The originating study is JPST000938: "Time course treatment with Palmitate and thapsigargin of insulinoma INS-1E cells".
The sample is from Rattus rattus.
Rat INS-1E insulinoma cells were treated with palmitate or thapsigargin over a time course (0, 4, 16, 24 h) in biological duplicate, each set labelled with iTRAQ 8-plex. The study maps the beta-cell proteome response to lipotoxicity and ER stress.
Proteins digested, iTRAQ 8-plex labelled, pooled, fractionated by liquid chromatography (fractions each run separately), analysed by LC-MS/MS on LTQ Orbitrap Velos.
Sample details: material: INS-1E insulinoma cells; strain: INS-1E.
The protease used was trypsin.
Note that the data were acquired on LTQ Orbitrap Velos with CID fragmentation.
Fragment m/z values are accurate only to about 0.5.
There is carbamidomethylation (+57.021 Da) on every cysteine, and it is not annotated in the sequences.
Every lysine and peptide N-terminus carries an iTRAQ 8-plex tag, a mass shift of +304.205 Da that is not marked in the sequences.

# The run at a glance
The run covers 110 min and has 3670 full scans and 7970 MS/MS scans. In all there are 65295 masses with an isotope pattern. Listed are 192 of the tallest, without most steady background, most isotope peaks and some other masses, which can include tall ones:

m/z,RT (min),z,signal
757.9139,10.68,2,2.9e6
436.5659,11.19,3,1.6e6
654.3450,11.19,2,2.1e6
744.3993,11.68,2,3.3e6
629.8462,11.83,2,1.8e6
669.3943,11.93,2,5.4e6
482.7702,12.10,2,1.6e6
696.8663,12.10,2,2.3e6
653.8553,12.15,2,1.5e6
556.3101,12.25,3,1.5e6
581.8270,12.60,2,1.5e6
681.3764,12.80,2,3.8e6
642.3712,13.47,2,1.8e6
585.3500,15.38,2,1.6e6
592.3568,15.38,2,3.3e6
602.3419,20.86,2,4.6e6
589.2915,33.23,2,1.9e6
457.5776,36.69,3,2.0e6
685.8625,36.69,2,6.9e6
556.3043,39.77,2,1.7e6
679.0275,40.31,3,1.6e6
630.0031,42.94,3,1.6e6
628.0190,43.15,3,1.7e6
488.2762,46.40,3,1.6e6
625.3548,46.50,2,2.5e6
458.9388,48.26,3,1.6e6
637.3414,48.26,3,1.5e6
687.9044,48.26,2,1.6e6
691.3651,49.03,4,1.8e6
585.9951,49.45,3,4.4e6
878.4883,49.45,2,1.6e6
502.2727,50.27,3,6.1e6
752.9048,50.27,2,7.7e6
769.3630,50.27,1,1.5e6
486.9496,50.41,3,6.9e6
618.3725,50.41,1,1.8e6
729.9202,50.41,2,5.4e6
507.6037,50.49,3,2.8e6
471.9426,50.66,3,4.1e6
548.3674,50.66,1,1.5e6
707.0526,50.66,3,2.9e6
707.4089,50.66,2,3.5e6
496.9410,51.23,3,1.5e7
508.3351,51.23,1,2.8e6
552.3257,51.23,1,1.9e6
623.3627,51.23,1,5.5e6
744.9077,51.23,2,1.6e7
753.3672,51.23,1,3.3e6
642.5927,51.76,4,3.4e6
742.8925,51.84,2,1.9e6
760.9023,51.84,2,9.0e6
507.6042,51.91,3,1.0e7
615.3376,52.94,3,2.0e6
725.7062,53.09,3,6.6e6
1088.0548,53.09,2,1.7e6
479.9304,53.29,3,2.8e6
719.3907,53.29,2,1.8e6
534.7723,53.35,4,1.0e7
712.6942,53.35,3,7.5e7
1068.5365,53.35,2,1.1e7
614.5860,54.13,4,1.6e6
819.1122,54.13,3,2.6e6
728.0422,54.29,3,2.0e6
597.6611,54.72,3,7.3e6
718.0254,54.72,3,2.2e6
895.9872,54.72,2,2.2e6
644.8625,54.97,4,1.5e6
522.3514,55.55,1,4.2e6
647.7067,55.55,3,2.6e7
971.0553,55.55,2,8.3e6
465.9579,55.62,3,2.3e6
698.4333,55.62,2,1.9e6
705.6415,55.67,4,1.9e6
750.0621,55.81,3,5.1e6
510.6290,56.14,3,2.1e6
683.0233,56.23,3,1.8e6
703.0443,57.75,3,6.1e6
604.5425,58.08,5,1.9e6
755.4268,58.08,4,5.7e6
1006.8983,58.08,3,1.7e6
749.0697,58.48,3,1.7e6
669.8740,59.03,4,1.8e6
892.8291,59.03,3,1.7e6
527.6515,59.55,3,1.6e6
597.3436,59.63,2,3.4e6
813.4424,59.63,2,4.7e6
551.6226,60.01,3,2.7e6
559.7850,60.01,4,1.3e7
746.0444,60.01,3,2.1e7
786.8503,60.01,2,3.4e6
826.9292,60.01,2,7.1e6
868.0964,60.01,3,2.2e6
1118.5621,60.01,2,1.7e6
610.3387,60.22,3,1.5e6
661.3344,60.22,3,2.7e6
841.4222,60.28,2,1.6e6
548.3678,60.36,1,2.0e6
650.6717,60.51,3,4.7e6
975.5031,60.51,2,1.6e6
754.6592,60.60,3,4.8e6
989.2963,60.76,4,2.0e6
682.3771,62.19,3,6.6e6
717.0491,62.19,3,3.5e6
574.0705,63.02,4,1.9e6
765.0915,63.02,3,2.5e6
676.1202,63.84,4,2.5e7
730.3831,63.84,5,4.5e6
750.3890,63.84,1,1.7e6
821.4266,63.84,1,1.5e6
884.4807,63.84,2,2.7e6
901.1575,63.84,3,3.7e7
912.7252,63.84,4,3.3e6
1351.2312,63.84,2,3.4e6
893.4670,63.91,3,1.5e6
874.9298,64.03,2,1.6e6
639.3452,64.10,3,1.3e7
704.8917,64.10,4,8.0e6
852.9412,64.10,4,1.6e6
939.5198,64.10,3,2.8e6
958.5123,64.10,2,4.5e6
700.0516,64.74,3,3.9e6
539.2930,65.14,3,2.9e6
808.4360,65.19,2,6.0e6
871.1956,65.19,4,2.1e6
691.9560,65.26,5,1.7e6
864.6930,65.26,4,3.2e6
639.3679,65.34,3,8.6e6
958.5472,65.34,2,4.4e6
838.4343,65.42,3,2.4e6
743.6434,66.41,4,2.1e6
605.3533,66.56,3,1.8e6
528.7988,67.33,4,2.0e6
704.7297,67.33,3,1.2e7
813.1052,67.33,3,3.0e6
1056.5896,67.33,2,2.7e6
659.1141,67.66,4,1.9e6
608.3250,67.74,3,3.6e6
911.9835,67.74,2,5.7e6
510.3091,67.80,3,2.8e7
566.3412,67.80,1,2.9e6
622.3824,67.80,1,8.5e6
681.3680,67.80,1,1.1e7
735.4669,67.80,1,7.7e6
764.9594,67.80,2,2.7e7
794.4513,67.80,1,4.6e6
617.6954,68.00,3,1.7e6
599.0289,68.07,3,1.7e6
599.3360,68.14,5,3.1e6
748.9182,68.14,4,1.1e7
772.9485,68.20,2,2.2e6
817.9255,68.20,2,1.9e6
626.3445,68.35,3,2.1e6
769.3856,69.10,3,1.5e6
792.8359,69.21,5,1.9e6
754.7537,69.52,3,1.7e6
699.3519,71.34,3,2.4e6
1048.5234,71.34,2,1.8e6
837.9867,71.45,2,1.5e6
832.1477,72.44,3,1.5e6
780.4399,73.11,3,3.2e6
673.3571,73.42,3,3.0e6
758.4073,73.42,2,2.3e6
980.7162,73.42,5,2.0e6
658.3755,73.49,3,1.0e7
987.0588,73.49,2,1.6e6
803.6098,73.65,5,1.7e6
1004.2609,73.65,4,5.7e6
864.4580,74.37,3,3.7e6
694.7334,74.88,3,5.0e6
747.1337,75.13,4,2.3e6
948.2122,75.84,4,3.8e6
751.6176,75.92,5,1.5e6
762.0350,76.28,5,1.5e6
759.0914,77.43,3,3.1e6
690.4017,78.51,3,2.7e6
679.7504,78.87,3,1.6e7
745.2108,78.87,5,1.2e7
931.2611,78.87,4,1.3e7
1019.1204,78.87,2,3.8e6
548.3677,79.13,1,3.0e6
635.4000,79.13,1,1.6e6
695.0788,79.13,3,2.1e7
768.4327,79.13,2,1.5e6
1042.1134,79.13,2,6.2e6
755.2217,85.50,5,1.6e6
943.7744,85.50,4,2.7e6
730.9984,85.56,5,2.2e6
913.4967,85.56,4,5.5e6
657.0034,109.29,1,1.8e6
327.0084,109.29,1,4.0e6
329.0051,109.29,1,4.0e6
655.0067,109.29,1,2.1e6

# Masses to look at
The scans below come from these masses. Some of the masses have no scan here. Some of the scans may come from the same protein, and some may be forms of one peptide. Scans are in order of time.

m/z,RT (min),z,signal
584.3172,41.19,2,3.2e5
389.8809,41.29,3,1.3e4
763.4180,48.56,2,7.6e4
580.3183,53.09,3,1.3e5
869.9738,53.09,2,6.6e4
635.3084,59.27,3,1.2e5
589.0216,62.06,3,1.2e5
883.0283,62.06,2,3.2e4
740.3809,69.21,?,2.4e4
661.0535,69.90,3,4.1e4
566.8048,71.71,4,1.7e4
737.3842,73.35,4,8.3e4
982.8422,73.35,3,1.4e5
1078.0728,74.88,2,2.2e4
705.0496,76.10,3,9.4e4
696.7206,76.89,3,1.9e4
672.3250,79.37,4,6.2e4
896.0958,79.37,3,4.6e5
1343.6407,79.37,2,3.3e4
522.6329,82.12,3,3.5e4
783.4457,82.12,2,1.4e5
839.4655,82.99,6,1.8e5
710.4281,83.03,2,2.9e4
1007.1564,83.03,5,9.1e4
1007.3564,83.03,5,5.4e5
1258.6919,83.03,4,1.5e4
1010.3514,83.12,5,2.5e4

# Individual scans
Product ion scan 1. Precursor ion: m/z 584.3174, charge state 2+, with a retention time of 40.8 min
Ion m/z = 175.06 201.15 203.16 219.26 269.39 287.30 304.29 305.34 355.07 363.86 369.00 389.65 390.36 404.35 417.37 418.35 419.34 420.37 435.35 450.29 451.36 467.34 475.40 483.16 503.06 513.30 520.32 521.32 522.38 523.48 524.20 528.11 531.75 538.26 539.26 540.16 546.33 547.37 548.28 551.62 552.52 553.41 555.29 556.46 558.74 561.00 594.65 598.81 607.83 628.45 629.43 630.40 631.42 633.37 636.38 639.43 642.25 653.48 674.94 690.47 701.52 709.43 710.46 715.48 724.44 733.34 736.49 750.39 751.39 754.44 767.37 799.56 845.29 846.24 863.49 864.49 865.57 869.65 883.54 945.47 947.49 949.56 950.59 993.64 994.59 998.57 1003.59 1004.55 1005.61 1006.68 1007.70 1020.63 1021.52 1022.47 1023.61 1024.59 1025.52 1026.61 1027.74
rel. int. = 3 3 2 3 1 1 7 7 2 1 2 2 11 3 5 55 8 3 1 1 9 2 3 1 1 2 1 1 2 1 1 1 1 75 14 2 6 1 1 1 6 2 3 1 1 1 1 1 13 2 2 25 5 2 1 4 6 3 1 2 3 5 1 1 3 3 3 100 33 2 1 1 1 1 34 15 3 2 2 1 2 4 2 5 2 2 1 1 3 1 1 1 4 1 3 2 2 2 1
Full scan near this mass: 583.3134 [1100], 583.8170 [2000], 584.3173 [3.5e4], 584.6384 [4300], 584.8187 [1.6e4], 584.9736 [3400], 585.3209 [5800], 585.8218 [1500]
First choice: LPDAYER
Confidence: almost certain
Protein: Glucose-6-phosphate 1-dehydrogenase (G6pdx, P05370, Rattus norvegicus)
Labelled peaks: y1+ = 175.06 | y2+ = 304.29 | a1+ = 390.36 | b1+ = 418.35 | b1+ isotope = 419.34 | y3+ = 467.34 | y4+ = 538.26 | y4+ isotope = 539.26 | b3+ = 630.40 | b3+ isotope = 631.42 | b4+ = 701.52 | y6-NH3+ = 733.34 | y6+ = 750.39 | y6+ isotope = 751.39 | b6+ = 993.64 | b6+ isotope = 994.59

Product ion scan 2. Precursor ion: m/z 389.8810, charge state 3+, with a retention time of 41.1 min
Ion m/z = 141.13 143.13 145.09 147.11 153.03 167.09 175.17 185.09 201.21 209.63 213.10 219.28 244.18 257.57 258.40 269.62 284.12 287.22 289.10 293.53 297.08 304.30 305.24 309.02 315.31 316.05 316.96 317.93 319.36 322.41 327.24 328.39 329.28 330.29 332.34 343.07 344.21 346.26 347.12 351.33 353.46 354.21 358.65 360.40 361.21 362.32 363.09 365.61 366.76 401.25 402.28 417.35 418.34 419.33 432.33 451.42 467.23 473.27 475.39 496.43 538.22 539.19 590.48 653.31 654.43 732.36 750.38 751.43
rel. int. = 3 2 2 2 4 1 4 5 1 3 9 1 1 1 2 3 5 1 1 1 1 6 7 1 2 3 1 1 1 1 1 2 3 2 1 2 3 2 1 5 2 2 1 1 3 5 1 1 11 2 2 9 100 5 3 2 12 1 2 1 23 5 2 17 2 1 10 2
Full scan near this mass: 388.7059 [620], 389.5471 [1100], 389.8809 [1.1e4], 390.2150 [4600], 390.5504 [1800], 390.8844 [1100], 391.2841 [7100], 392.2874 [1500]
The same neutral mass as scan 1, in a different charge state and at about the same time. Recurring here: scan 1's b1+, y1+, y2+, y3+, y4+ and y6+.
First choice: LPDAYER
Confidence: almost certain
Protein: Glucose-6-phosphate 1-dehydrogenase (G6pdx, P05370, Rattus norvegicus)
Labelled peaks: y1+ = 175.17 | y4++ = 269.62 | y2+ = 304.30 | b4++ = 351.33 | y6-H2O++ = 366.76 | b1+ = 418.34 | b1+ isotope = 419.33 | y3+ = 467.23 | y4+ = 538.22 | y4+ isotope = 539.19 | y5+ = 653.31 | y5+ isotope = 654.43 | y6+ = 750.38 | y6+ isotope = 751.43

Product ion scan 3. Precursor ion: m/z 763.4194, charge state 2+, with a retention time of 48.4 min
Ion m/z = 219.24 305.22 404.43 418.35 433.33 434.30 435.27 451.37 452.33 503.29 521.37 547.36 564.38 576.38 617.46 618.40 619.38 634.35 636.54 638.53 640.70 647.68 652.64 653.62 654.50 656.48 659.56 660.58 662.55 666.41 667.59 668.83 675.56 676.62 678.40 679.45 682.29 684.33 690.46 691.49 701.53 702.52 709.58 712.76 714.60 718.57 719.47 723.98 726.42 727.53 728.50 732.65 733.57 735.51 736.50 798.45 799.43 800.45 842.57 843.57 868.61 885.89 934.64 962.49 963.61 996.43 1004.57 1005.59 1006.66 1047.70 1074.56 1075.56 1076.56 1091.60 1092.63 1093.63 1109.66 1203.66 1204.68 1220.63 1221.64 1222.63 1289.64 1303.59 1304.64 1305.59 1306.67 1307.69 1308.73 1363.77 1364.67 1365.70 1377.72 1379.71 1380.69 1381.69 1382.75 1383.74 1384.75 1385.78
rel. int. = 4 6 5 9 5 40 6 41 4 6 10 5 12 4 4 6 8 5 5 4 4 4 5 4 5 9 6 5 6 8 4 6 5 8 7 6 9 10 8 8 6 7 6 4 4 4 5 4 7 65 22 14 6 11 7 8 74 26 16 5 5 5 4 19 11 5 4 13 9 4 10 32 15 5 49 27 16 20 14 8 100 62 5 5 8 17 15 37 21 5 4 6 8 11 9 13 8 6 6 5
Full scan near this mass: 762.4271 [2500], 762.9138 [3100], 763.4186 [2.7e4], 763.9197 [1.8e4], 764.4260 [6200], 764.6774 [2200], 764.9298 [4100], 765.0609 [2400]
First choice: ESYDYLK
Confidence: almost certain
Protein: Vacuolar protein sorting-associated protein 29 (Vps29, B2RZ78, Rattus norvegicus)
Labelled peaks: y1-H2O+ = 433.33 | b1+ = 434.30 | b1+ isotope = 435.27 | y1+ = 451.37 | y1+ isotope = 452.33 | b2+ = 521.37 | y2+ = 564.38 | a3+ = 656.48 | b3-H2O+ = 666.41 | b3-H2O+ isotope = 667.59 | b3+ = 684.33 | y3-H2O+ = 709.58 | y3+ = 727.53 | y3+ isotope = 728.50 | b4+ = 799.43 | b4+ isotope = 800.45 | y4+ = 842.57 | y4+ isotope = 843.57 | b5+ = 962.49 | b5+ isotope = 963.61 | y5+ = 1005.59 | y5+ isotope = 1006.66 | y6-H2O+ = 1074.56 | b6+ = 1075.56 | b6+ isotope = 1076.56 | y6+ = 1092.63 | y6+ isotope = 1093.63

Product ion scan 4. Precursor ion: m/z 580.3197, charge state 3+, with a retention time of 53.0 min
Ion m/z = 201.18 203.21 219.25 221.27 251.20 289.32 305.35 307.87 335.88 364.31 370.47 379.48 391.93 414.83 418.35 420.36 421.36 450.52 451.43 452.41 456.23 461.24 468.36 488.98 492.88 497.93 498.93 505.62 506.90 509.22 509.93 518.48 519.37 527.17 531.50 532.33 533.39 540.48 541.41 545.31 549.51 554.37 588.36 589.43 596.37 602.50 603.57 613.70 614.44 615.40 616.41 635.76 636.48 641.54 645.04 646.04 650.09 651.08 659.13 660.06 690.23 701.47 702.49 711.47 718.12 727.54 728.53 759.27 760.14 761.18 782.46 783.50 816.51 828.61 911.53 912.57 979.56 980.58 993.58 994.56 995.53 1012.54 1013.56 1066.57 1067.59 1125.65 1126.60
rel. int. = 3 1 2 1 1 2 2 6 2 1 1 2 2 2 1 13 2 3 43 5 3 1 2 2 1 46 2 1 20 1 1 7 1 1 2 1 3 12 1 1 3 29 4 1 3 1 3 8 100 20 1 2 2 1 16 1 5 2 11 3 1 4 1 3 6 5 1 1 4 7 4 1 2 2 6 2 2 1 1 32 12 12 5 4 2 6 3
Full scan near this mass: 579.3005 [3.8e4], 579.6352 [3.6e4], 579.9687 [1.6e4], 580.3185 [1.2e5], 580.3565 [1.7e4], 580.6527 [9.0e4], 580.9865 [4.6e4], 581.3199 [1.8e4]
First choice: YQDAETLYK
Confidence: almost certain
Protein: Kinesin light chain (Klc2, A0A8I5Y868, Rattus norvegicus)
Labelled peaks: y2++ = 307.87 | y1+ = 451.43 | y1+ isotope = 452.41 | b1+ = 468.36 | b6-H2O++ = 497.93 | b6++ = 506.90 | b7-H2O++ = 554.37 | b2+ = 596.37 | y2+ = 614.44 | y2+ isotope = 615.40 | b8++ = 645.04 | b3+ = 711.47 | y3+ = 727.54 | y3+ isotope = 728.53 | b4+ = 782.46 | b4+ isotope = 783.50 | y4+ = 828.61 | b5+ = 911.53 | b5+ isotope = 912.57 | b6-H2O+ = 994.56 | b6-H2O+ isotope = 995.53 | b6+ = 1012.54 | b6+ isotope = 1013.56 | b7+ = 1125.65 | b7+ isotope = 1126.60

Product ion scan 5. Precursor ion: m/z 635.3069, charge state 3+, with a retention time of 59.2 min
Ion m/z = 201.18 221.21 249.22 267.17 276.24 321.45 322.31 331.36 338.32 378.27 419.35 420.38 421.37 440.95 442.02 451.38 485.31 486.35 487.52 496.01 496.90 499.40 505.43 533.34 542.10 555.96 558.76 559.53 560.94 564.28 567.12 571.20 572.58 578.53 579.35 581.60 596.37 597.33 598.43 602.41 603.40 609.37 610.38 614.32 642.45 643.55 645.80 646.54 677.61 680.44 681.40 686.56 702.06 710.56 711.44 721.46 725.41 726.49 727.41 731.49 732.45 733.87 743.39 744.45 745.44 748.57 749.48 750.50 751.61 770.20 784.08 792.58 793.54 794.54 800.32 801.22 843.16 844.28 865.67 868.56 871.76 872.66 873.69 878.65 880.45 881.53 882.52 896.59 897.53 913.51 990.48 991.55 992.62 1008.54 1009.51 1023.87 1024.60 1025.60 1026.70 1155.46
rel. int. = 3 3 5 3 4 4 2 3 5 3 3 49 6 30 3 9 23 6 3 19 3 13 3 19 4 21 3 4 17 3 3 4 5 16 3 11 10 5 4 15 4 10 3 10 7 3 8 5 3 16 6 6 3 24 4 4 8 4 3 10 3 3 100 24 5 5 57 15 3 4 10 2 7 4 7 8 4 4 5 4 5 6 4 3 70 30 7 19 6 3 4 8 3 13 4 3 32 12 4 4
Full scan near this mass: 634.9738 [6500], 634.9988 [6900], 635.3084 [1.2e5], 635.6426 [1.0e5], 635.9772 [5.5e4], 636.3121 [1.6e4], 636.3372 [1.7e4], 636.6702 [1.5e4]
First choice: DISEFQHEEFYR
Confidence: almost certain
Protein: Heat shock protein 75 kDa, mitochondrial (Trap1, Q5XHZ0, Rattus norvegicus)
Labelled peaks: y2+ = 338.32 | b1+ = 420.38 | b1+ isotope = 421.37 | y6++ = 440.95 | y3+ = 485.31 | y3+ isotope = 486.35 | y7-H2O++ or y11+++ = 496.01 | a2+ = 505.43 | b2+ = 533.34 | y8++ = 578.53 | b7++ = 581.60 | y4-H2O+ = 596.37 | b3-H2O+ = 602.41 | b3-H2O+ isotope = 603.40 | y4+ = 614.32 | b9++ = 710.56 | y5-H2O+ = 725.41 | y5-H2O+ isotope = 726.49 | b4-H2O+ = 731.49 | b4-H2O+ isotope = 732.45 | y5+ = 743.39 | y5+ isotope = 744.45 | b4+ = 749.48 | b4+ isotope = 750.50 | b10++ = 784.08 | y6+ = 880.45 | y6+ isotope = 881.53 | b5+ = 896.59 | b5+ isotope = 897.53 | y7+ = 1008.54 | y7+ isotope = 1009.51 | b6+ = 1024.60 | b6+ isotope = 1025.60

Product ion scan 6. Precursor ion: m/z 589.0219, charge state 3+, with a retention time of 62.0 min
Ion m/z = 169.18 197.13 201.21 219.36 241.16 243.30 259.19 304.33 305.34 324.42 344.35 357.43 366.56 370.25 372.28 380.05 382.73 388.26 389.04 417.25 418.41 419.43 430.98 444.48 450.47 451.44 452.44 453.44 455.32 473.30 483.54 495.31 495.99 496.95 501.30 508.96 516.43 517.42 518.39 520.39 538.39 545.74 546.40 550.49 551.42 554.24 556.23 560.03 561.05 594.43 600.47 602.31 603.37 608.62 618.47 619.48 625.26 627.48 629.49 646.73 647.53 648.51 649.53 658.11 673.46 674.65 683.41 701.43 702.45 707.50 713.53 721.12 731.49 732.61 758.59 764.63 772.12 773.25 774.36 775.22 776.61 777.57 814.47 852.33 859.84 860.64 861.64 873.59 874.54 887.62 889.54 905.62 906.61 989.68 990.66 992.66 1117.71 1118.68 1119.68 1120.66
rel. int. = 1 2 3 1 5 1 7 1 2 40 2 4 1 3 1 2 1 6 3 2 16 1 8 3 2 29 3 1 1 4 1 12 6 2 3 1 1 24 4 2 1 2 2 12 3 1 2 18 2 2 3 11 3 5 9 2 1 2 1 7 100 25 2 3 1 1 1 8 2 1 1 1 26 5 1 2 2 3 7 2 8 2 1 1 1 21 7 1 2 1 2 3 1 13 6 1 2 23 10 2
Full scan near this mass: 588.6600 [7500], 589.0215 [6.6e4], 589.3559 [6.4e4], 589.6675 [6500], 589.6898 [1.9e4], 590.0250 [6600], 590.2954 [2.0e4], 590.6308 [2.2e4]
First choice: IVTLEEEPVK
Confidence: almost certain
Protein: Dual E2 ubiquitin-conjugating enzyme/E3 ubiquitin-protein ligase BIRC6 (Birc6, A0A0G2JZ53, Rattus norvegicus)
Labelled peaks: y3++ = 324.42 | b1+ = 418.41 | b1+ isotope = 419.43 | b5++ = 430.98 | y1+ = 451.44 | y1+ isotope = 452.44 | b6++ = 495.31 | b2+ = 517.42 | b2+ isotope = 518.39 | y2+ = 550.49 | y2+ isotope = 551.42 | b7++ = 560.03 | b3-H2O+ = 600.47 | b8++ = 608.62 | b3+ = 618.47 | b3+ isotope = 619.48 | y3+ = 647.53 | y3+ isotope = 648.51 | b9++ = 658.11 | b4+ = 731.49 | b4+ isotope = 732.61 | y4+ = 776.61 | y4+ isotope = 777.57 | b5+ = 860.64 | b5+ isotope = 861.64 | y5+ = 905.62 | y5+ isotope = 906.61 | b6+ = 989.68 | b6+ isotope = 990.66 | b7+ = 1118.68 | b7+ isotope = 1119.68

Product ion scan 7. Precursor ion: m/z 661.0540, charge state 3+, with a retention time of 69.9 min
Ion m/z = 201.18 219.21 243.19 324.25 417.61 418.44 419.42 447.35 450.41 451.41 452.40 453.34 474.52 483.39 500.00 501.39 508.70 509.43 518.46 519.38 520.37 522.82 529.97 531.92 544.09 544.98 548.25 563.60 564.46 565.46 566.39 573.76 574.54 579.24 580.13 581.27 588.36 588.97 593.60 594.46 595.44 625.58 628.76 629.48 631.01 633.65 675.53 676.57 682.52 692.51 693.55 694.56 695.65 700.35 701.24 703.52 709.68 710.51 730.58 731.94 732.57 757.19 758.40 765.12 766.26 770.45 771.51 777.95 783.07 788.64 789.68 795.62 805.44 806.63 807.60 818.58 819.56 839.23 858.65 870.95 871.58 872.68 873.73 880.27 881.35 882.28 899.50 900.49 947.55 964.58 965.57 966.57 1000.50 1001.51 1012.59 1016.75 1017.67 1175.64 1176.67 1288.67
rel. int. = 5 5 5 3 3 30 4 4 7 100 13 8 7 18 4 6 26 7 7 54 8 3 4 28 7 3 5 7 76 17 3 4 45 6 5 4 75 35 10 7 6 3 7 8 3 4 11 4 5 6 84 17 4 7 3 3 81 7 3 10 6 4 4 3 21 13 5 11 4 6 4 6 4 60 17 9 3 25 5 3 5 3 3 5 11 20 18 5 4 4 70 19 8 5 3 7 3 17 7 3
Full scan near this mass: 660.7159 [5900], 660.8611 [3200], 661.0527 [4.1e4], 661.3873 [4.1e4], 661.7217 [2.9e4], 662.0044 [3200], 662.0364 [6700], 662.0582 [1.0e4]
First choice: LTPSDM[Oxidation]PLLELK
Confidence: almost certain
Protein: Activating signal cointegrator 1 complex subunit 2 (Ascc2, A0A8I6ANY1, Rattus norvegicus)
Labelled peaks: b1+ = 418.44 | b1+ isotope = 419.42 | y1+ = 451.41 | y1+ isotope = 452.40 | b6++ = 483.39 | b2-H2O+ = 501.39 | y6++ = 508.70 | b2+ = 519.38 | b2+ isotope = 520.37 | b7++ = 531.92 | y2+ = 564.46 | y2+ isotope = 565.46 | b8++ = 588.36 | y3-H2O+ or a4+ = 675.53 | y3+ = 693.55 | y3+ isotope = 694.56 | b4+ = 703.52 | b10++ = 709.68 | y10++ = 731.94 | b11++ = 766.26 | y4-H2O+ = 788.64 | y4-H2O+ isotope = 789.68 | y4+ = 806.63 | y4+ isotope = 807.60 | b5+ = 818.58 | b5+ isotope = 819.56 | b6-H2O+ = 947.55 | b6+ = 965.57 | b6+ isotope = 966.57 | y6+ = 1016.75 | y6+ isotope = 1017.67 | b8+ = 1175.64 | b8+ isotope = 1176.67

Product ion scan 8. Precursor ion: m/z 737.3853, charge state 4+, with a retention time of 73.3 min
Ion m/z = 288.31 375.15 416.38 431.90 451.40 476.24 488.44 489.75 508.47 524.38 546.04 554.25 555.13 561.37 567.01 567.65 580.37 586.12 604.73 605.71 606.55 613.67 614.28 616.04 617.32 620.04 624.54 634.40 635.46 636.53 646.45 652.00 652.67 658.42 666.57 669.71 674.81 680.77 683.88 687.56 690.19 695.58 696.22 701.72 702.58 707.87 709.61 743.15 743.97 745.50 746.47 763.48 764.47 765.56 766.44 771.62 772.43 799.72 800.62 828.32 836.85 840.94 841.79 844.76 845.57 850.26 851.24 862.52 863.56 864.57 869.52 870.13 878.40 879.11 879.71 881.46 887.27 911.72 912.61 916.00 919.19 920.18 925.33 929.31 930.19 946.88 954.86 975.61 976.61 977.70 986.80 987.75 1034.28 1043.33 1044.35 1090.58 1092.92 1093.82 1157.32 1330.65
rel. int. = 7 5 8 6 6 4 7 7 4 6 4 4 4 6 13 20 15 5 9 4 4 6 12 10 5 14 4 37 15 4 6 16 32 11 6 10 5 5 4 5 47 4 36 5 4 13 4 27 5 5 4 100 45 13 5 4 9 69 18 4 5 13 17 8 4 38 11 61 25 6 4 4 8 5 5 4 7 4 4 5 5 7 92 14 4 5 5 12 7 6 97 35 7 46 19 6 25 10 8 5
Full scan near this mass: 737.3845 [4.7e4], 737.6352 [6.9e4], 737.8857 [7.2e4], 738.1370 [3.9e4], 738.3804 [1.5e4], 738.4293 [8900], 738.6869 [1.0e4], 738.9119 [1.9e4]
First choice: LQVEHPVTEM[Oxidation]ITGTDLVEW[Dioxidation]QLR
Confidence: highly likely
Protein: Methylcrotonoyl-CoA carboxylase subunit alpha, mitochondrial (Mccc1, Q5I0C3, Rattus norvegicus)
Labelled peaks: y2+ = 288.31 | y3+ = 416.38 | y4+ = 634.40 | y4+ isotope = 635.46 | b9++ = 669.71 | b10++ = 743.15 | y5+ = 763.48 | y5+ isotope = 764.47 | b11++ = 799.72 | b12-H2O++ = 840.94 | b12++ = 850.26 | y6+ = 862.52 | y6+ isotope = 863.56 | b14++ = 929.31 | y7+ = 975.61 | y7+ isotope = 976.61 | b15++ = 986.80 | b16++ = 1043.33 | b17++ = 1092.92 | b18++ = 1157.32

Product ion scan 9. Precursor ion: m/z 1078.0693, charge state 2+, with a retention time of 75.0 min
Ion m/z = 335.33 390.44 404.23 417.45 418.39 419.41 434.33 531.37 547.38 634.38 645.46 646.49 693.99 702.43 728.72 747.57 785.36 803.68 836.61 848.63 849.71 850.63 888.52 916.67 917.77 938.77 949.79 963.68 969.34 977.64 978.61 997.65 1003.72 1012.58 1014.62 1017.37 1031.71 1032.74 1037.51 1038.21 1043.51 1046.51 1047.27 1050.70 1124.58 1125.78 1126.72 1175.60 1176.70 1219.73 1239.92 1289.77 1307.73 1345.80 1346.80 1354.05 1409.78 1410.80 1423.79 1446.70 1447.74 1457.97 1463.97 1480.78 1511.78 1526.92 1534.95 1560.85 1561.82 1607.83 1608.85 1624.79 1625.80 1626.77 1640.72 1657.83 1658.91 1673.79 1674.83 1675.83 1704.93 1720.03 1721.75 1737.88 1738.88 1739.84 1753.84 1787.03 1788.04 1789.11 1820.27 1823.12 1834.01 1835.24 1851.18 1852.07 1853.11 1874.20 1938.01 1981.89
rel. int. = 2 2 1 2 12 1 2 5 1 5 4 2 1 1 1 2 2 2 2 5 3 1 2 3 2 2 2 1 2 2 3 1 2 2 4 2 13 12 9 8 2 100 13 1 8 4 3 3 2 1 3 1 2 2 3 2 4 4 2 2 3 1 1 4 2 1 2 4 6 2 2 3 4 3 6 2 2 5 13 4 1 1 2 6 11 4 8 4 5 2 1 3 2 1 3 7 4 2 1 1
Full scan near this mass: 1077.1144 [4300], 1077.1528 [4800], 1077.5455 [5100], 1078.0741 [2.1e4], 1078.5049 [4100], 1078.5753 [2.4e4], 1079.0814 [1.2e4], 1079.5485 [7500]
First choice: ILNTGLDM[Oxidation]ETLSICVR
Confidence: almost certain
Protein: Mitotic spindle organizing protein 1 (Mzt1, A0A8I5ZZ71, Rattus norvegicus)
Labelled peaks: b1+ = 418.39 | b1+ isotope = 419.41 | y3+ = 434.33 | b2+ = 531.37 | y5+ = 634.38 | b3+ = 645.46 | b3+ isotope = 646.49 | b5+ = 803.68 | y7+ = 848.63 | y7+ isotope = 849.71 | a6+ = 888.52 | b6+ = 916.67 | b6+ isotope = 917.77 | y8+ = 977.64 | b7-NH3+ = 1014.62 | b7+ = 1031.71 | y9+ = 1124.58 | y9+ isotope = 1125.78 | b9+ = 1307.73 | y12+ = 1409.78 | y12+ isotope = 1410.80 | b12+ = 1608.85 | y14+ = 1624.79 | y15+ = 1737.88

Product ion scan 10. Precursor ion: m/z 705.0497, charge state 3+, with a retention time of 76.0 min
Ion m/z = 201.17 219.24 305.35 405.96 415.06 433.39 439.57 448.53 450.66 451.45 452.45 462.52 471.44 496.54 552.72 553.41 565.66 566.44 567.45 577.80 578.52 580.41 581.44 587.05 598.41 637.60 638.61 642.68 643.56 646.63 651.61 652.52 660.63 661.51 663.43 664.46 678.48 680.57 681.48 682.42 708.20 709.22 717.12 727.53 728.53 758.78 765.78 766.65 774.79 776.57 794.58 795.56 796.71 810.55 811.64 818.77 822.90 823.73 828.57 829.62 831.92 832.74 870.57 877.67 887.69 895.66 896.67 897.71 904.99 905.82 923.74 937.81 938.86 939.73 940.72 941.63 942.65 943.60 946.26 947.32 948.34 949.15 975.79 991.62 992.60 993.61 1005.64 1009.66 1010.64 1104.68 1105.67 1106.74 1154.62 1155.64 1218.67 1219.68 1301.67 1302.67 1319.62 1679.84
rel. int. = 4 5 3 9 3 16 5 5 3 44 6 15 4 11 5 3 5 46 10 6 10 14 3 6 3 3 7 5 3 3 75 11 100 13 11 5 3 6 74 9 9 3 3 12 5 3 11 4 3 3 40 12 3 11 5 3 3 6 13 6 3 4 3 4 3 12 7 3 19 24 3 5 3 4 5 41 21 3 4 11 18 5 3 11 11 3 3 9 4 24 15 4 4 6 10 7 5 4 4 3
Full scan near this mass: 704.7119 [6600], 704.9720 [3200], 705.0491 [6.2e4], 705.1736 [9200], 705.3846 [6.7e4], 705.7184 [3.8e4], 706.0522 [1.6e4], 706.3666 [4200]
First choice: QFFTLYNTLDDK
Confidence: almost certain
Protein: Coiled-coil domain-containing protein 93 (Ccdc93, Q5BJT7, Rattus norvegicus)
Labelled peaks: b1+ = 433.39 | y1+ = 451.45 | y1+ isotope = 452.45 | y6-H2O++ = 496.54 | y2+ = 566.44 | y2+ isotope = 567.45 | b2+ = 580.41 | b2+ isotope = 581.44 | y7++ = 587.05 | b8-H2O++ = 651.61 | b8++ = 660.63 | y3-H2O+ = 663.43 | y3+ = 681.48 | y3+ isotope = 682.42 | b9-H2O++ = 708.20 | b9++ = 717.12 | b3+ = 727.53 | b3+ isotope = 728.53 | b10-H2O++ = 765.78 | y4-H2O+ = 776.57 | y4+ = 794.58 | y4+ isotope = 795.56 | b4-H2O+ = 810.55 | b4-H2O+ isotope = 811.64 | b4+ = 828.57 | b4+ isotope = 829.62 | y5-H2O+ = 877.67 | y5+ = 895.66 | y5+ isotope = 896.67 | b5+ = 941.63 | b5+ isotope = 942.65 | y6-H2O+ = 991.62 | y6+ = 1009.66 | y6+ isotope = 1010.64 | b6+ = 1104.68 | b6+ isotope = 1105.67 | y7-NH3+ = 1155.64 | b7+ = 1218.67 | b7+ isotope = 1219.68

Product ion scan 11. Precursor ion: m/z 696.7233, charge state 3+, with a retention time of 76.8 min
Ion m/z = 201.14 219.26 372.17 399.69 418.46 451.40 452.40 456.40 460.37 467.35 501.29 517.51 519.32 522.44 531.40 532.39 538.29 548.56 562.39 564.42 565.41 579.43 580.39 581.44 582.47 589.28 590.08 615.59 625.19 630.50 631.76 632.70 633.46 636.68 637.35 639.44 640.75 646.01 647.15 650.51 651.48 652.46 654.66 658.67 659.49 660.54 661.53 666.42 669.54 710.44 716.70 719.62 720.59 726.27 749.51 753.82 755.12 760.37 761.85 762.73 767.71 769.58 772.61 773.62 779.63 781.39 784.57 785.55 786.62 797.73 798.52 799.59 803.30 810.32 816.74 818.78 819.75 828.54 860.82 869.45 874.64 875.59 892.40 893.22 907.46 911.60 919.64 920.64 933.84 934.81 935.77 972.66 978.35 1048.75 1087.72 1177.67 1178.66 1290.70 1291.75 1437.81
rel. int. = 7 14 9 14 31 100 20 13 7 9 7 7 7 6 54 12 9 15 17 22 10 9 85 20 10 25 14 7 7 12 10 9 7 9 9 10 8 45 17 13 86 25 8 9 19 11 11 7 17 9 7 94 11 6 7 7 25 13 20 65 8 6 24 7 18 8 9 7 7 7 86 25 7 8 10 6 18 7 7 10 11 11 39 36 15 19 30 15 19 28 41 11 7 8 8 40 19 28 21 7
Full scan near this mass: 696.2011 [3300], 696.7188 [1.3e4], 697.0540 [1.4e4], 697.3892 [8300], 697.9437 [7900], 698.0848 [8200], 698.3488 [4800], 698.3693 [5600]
First choice: LIQLM[Oxidation]EEIM[Oxidation]AEK
Confidence: almost certain
Protein: RNA helicase (Ddx17, A6HSS3, Rattus norvegicus)
Labelled peaks: b1+ = 418.46 | y1+ = 451.40 | y1+ isotope = 452.40 | y5++ = 456.40 | b5++ = 460.37 | b2+ = 531.40 | b2+ isotope = 532.39 | y2-H2O+ = 562.39 | y2+ = 580.39 | y2+ isotope = 581.44 | b8++ = 646.01 | y3+ = 651.48 | y3+ isotope = 652.46 | b3+ = 659.49 | b9-H2O++ = 710.44 | b9++ = 719.62 | b10++ = 755.12 | b4+ = 772.61 | b4+ isotope = 773.62 | y10++ = 779.63 | y4-NH3+ = 781.39 | y4+ = 798.52 | y4+ isotope = 799.59 | b11++ = 819.75 | y5+ = 911.60 | b5+ = 919.64 | b5+ isotope = 920.64 | b6+ = 1048.75 | b7+ = 1177.67 | b7+ isotope = 1178.66 | b8+ = 1290.70 | b8+ isotope = 1291.75 | b9+ = 1437.81

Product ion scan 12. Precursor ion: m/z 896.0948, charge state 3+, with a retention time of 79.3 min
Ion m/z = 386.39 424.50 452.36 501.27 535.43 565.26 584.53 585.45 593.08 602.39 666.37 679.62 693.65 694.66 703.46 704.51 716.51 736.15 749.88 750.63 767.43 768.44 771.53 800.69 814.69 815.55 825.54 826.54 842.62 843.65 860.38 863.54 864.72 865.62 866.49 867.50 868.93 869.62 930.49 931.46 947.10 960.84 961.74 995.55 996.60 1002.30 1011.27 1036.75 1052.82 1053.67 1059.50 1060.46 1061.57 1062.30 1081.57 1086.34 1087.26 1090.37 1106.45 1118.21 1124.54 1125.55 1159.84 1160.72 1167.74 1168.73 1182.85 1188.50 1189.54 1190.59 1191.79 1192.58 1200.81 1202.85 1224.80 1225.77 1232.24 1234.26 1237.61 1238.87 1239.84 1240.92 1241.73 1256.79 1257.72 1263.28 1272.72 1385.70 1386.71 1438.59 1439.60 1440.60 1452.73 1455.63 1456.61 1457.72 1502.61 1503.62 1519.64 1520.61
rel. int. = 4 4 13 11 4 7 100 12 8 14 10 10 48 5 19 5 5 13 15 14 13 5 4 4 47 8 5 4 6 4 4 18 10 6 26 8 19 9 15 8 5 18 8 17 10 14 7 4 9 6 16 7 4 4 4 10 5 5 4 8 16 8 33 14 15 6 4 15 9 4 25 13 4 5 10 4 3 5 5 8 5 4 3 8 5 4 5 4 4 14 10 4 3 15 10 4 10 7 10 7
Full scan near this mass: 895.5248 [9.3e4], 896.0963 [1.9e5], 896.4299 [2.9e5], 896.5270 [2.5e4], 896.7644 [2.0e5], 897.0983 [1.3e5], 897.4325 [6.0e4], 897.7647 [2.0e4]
First choice: FYRAPIDW[Dioxidation]IEEYTTGM[Oxidation]ADR
Confidence: highly likely
Protein: Alpha-1,3/1,6-mannosyltransferase ALG2 (Alg2, A6KJG8, Rattus norvegicus)
Labelled peaks: b3++ = 386.39 | b1+ = 452.36 | y5+ = 565.26 | b7++ = 584.53 | y6+ = 666.37 | b8++ = 693.65 | b9++ = 749.88 | y7+ = 767.43 | y7+ isotope = 768.44 | b3+ = 771.53 | b10++ = 814.69 | b4-NH3+ = 825.54 | b4+ = 842.62 | b4+ isotope = 843.65 | y8+ = 930.49 | y8+ isotope = 931.46 | b12++ = 960.84 | b13-H2O++ = 1002.30 | b13++ = 1011.27 | y17++ = 1036.75 | b6+ or b14-H2O++ = 1052.82 | y9+ = 1059.50 | y9+ isotope = 1060.46 | y18++ = 1118.21 | b7+ = 1167.74 | b7+ isotope = 1168.73 | y10+ = 1188.50 | y10+ isotope = 1189.54 | b18++ = 1256.79 | b8+ = 1385.70 | b8+ isotope = 1386.71 | y12+ = 1519.64 | y12+ isotope = 1520.61

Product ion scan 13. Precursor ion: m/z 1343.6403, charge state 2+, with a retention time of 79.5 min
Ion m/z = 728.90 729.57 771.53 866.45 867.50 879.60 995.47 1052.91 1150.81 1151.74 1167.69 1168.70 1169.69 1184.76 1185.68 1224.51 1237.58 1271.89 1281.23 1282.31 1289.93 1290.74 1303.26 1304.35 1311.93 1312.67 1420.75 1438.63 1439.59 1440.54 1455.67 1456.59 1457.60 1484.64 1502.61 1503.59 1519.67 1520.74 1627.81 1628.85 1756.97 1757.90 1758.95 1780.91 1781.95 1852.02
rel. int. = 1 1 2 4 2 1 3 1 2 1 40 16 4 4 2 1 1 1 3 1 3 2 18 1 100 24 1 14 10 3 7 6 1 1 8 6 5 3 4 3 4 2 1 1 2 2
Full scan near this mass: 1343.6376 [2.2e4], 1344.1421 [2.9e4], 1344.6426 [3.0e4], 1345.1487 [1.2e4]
First choice: FYRAPIDW[Dioxidation]IEEYTTGM[Oxidation]ADR
Confidence: less likely
Protein: Alpha-1,3/1,6-mannosyltransferase ALG2 (Alg2, A6KJG8, Rattus norvegicus), if the peptide is right
Labelled peaks: b3+ = 771.53 | b7+ = 1167.69 | b7+ isotope = 1168.70 | y12-NH3+ = 1502.61 | y12-NH3+ isotope = 1503.59 | y12+ = 1519.67 | y12+ isotope = 1520.74 | b10+ = 1627.81 | b10+ isotope = 1628.85 | b11+ = 1756.97 | b11+ isotope = 1757.90

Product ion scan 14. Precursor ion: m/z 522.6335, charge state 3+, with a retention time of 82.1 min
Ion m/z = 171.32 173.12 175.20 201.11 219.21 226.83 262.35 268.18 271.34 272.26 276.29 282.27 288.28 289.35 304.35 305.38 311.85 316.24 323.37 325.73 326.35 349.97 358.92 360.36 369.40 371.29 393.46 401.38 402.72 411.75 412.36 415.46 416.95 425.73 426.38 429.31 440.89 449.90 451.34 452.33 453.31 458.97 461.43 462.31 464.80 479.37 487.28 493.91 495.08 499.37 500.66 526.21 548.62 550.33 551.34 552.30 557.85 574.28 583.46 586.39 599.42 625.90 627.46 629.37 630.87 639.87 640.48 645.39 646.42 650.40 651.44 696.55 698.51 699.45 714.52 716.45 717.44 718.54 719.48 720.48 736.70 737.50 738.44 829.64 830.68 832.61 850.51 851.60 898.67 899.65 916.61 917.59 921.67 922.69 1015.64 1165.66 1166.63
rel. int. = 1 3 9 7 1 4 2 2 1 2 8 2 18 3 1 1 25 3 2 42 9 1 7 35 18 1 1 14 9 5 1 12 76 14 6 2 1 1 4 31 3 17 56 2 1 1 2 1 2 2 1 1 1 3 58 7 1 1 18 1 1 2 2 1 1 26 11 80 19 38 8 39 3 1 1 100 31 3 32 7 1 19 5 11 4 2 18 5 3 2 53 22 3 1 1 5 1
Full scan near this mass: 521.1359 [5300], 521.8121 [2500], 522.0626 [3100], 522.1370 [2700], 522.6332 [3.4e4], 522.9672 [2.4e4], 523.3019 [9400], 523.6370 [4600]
First choice: M[Oxidation]VVSIAEDLLR
Confidence: almost certain
Protein: HEAT repeat containing 5B (Heatr5b, A0ABK0LGW6, Rattus norvegicus)
Labelled peaks: y1+ = 175.20 | y3++ = 201.11 | b2++ = 276.29 | y2+ = 288.28 | b3++ = 325.73 | y6++ = 358.92 | b4++ = 369.40 | y3+ = 401.38 | y7++ = 415.46 | b5-H2O++ = 416.95 | b5++ = 425.73 | b1+ = 452.33 | b1+ isotope = 453.31 | y8++ = 458.97 | b6++ = 461.43 | b2+ = 551.34 | b2+ isotope = 552.30 | b8++ = 583.46 | y5-H2O+ = 627.46 | b9++ = 639.87 | y5+ = 645.39 | y5+ isotope = 646.42 | b3+ = 650.40 | b3+ isotope = 651.44 | b10++ = 696.55 | y6-H2O+ = 698.51 | y6-H2O+ isotope = 699.45 | y6+ = 716.45 | y6+ isotope = 717.44 | b4-H2O+ = 719.48 | b4-H2O+ isotope = 720.48 | b4+ = 737.50 | b4+ isotope = 738.44 | y7+ = 829.64 | y7+ isotope = 830.68 | b5-H2O+ = 832.61 | b5+ = 850.51 | b5+ isotope = 851.60 | y8+ = 916.61 | y8+ isotope = 917.59 | b6+ = 921.67 | b6+ isotope = 922.69 | b8+ = 1165.66 | b8+ isotope = 1166.63

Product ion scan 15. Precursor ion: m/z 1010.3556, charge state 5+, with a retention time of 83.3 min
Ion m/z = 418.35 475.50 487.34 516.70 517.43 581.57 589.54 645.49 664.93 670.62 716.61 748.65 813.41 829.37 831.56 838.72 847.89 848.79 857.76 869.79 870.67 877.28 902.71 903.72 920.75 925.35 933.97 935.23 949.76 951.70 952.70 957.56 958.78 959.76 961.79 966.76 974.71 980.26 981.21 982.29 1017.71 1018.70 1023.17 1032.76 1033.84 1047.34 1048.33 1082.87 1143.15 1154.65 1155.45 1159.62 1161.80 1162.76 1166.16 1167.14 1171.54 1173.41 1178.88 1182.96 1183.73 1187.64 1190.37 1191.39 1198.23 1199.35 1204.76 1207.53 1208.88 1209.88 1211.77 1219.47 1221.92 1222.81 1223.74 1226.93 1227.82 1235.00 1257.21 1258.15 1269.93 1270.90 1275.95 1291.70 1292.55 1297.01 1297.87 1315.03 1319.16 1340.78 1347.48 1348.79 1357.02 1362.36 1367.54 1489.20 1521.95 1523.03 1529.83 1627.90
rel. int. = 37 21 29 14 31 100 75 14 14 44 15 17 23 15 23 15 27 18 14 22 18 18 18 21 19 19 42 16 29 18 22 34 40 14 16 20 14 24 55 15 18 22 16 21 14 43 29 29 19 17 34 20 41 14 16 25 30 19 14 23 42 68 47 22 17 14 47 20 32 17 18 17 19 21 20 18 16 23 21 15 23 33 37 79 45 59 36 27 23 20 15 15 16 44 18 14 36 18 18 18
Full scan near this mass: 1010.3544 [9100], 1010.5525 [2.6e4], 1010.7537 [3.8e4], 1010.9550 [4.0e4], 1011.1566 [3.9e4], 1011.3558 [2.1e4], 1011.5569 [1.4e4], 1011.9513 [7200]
First choice: unassigned

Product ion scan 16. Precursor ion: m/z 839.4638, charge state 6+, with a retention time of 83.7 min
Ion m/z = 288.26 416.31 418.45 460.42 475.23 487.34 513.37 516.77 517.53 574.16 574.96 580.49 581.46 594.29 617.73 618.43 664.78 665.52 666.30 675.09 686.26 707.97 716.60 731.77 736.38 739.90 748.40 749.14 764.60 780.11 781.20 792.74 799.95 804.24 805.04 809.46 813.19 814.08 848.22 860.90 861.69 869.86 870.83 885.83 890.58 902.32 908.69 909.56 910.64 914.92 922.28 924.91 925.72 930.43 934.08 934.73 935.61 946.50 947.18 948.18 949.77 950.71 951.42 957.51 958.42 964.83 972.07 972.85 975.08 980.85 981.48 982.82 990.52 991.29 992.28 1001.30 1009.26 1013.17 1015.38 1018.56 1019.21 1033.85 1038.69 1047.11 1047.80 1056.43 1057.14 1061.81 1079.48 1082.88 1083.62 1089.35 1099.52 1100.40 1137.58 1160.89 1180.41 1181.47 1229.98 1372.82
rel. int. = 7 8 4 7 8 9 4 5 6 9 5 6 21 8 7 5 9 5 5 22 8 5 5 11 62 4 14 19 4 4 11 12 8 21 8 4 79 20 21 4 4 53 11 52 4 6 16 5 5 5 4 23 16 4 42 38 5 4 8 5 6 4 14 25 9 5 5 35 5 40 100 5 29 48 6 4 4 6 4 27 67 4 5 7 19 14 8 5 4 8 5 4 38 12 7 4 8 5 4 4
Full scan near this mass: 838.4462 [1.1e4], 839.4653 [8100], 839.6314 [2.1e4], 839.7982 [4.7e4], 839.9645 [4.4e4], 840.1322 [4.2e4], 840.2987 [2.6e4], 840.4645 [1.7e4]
First choice: IVKPNGEKPDEFESGISQALLELEM[Oxidation]NSDLKAQLR
Confidence: almost certain
Protein: Small ribosomal subunit protein eS7 (Rps7, P62083, Rattus norvegicus)
Labelled peaks: y2+ = 288.26 | y3+ = 416.31 | b1+ = 418.45 | y4+ = 487.34 | y9++ = 675.09 | y10++ = 748.40 | y11++ = 813.19 | y12++ = 869.86 | y13++ = 934.08 | b3+ = 949.77 | b3+ isotope = 950.71 | b19+++ = 980.85 | y14++ = 990.52 | b5+ = 1160.89

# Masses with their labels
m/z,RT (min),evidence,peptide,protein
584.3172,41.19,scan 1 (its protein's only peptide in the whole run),LPDAYER,G6pdx (rests on one peptide)
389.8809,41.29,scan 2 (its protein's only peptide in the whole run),LPDAYER,G6pdx (rests on one peptide)
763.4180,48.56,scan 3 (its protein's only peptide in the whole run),ESYDYLK,Vps29 (rests on one peptide)
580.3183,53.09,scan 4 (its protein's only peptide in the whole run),YQDAETLYK,Klc2 (rests on one peptide)
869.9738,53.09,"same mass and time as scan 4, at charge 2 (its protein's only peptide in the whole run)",YQDAETLYK,Klc2 (rests on one peptide)
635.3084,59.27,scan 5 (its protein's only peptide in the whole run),DISEFQHEEFYR,Trap1 (rests on one peptide)
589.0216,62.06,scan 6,IVTLEEEPVK,Birc6
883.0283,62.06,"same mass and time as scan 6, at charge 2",IVTLEEEPVK,Birc6
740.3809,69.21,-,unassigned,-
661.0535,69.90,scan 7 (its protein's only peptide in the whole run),LTPSDM[Oxidation]PLLELK,Ascc2 (rests on one peptide)
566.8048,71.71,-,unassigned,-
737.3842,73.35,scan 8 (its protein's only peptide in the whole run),LQVEHPVTEM[Oxidation]ITGTDLVEW[Dioxidation]QLR,Mccc1 (rests on one peptide)
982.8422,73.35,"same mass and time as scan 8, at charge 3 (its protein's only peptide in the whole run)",LQVEHPVTEM[Oxidation]ITGTDLVEW[Dioxidation]QLR,Mccc1 (rests on one peptide)
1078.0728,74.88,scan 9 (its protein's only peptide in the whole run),ILNTGLDM[Oxidation]ETLSICVR,Mzt1 (rests on one peptide)
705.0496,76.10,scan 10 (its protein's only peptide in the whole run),QFFTLYNTLDDK,Ccdc93 (rests on one peptide)
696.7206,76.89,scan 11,LIQLM[Oxidation]EEIM[Oxidation]AEK,Ddx17
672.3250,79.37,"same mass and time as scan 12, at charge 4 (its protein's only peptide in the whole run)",FYRAPIDW[Dioxidation]IEEYTTGM[Oxidation]ADR,Alg2 (rests on one peptide)
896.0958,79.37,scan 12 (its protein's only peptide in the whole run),FYRAPIDW[Dioxidation]IEEYTTGM[Oxidation]ADR,Alg2 (rests on one peptide)
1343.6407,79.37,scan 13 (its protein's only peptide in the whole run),FYRAPIDW[Dioxidation]IEEYTTGM[Oxidation]ADR (only a guess),"Alg2, if the peptide is right (rests on one peptide)"
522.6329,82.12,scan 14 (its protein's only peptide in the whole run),M[Oxidation]VVSIAEDLLR,Heatr5b (rests on one peptide)
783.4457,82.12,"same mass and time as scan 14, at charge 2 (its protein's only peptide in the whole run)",M[Oxidation]VVSIAEDLLR,Heatr5b (rests on one peptide)
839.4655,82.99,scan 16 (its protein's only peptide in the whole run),IVKPNGEKPDEFESGISQALLELEM[Oxidation]NSDLKAQLR,Rps7 (rests on one peptide)
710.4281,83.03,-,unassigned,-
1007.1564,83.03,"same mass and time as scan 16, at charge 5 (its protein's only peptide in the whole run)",IVKPNGEKPDEFESGISQALLELEM[Oxidation]NSDLKAQLR,Rps7 (rests on one peptide)
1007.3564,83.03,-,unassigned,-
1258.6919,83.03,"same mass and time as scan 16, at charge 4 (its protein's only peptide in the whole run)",IVKPNGEKPDEFESGISQALLELEM[Oxidation]NSDLKAQLR,Rps7 (rests on one peptide)
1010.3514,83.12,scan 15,unassigned,-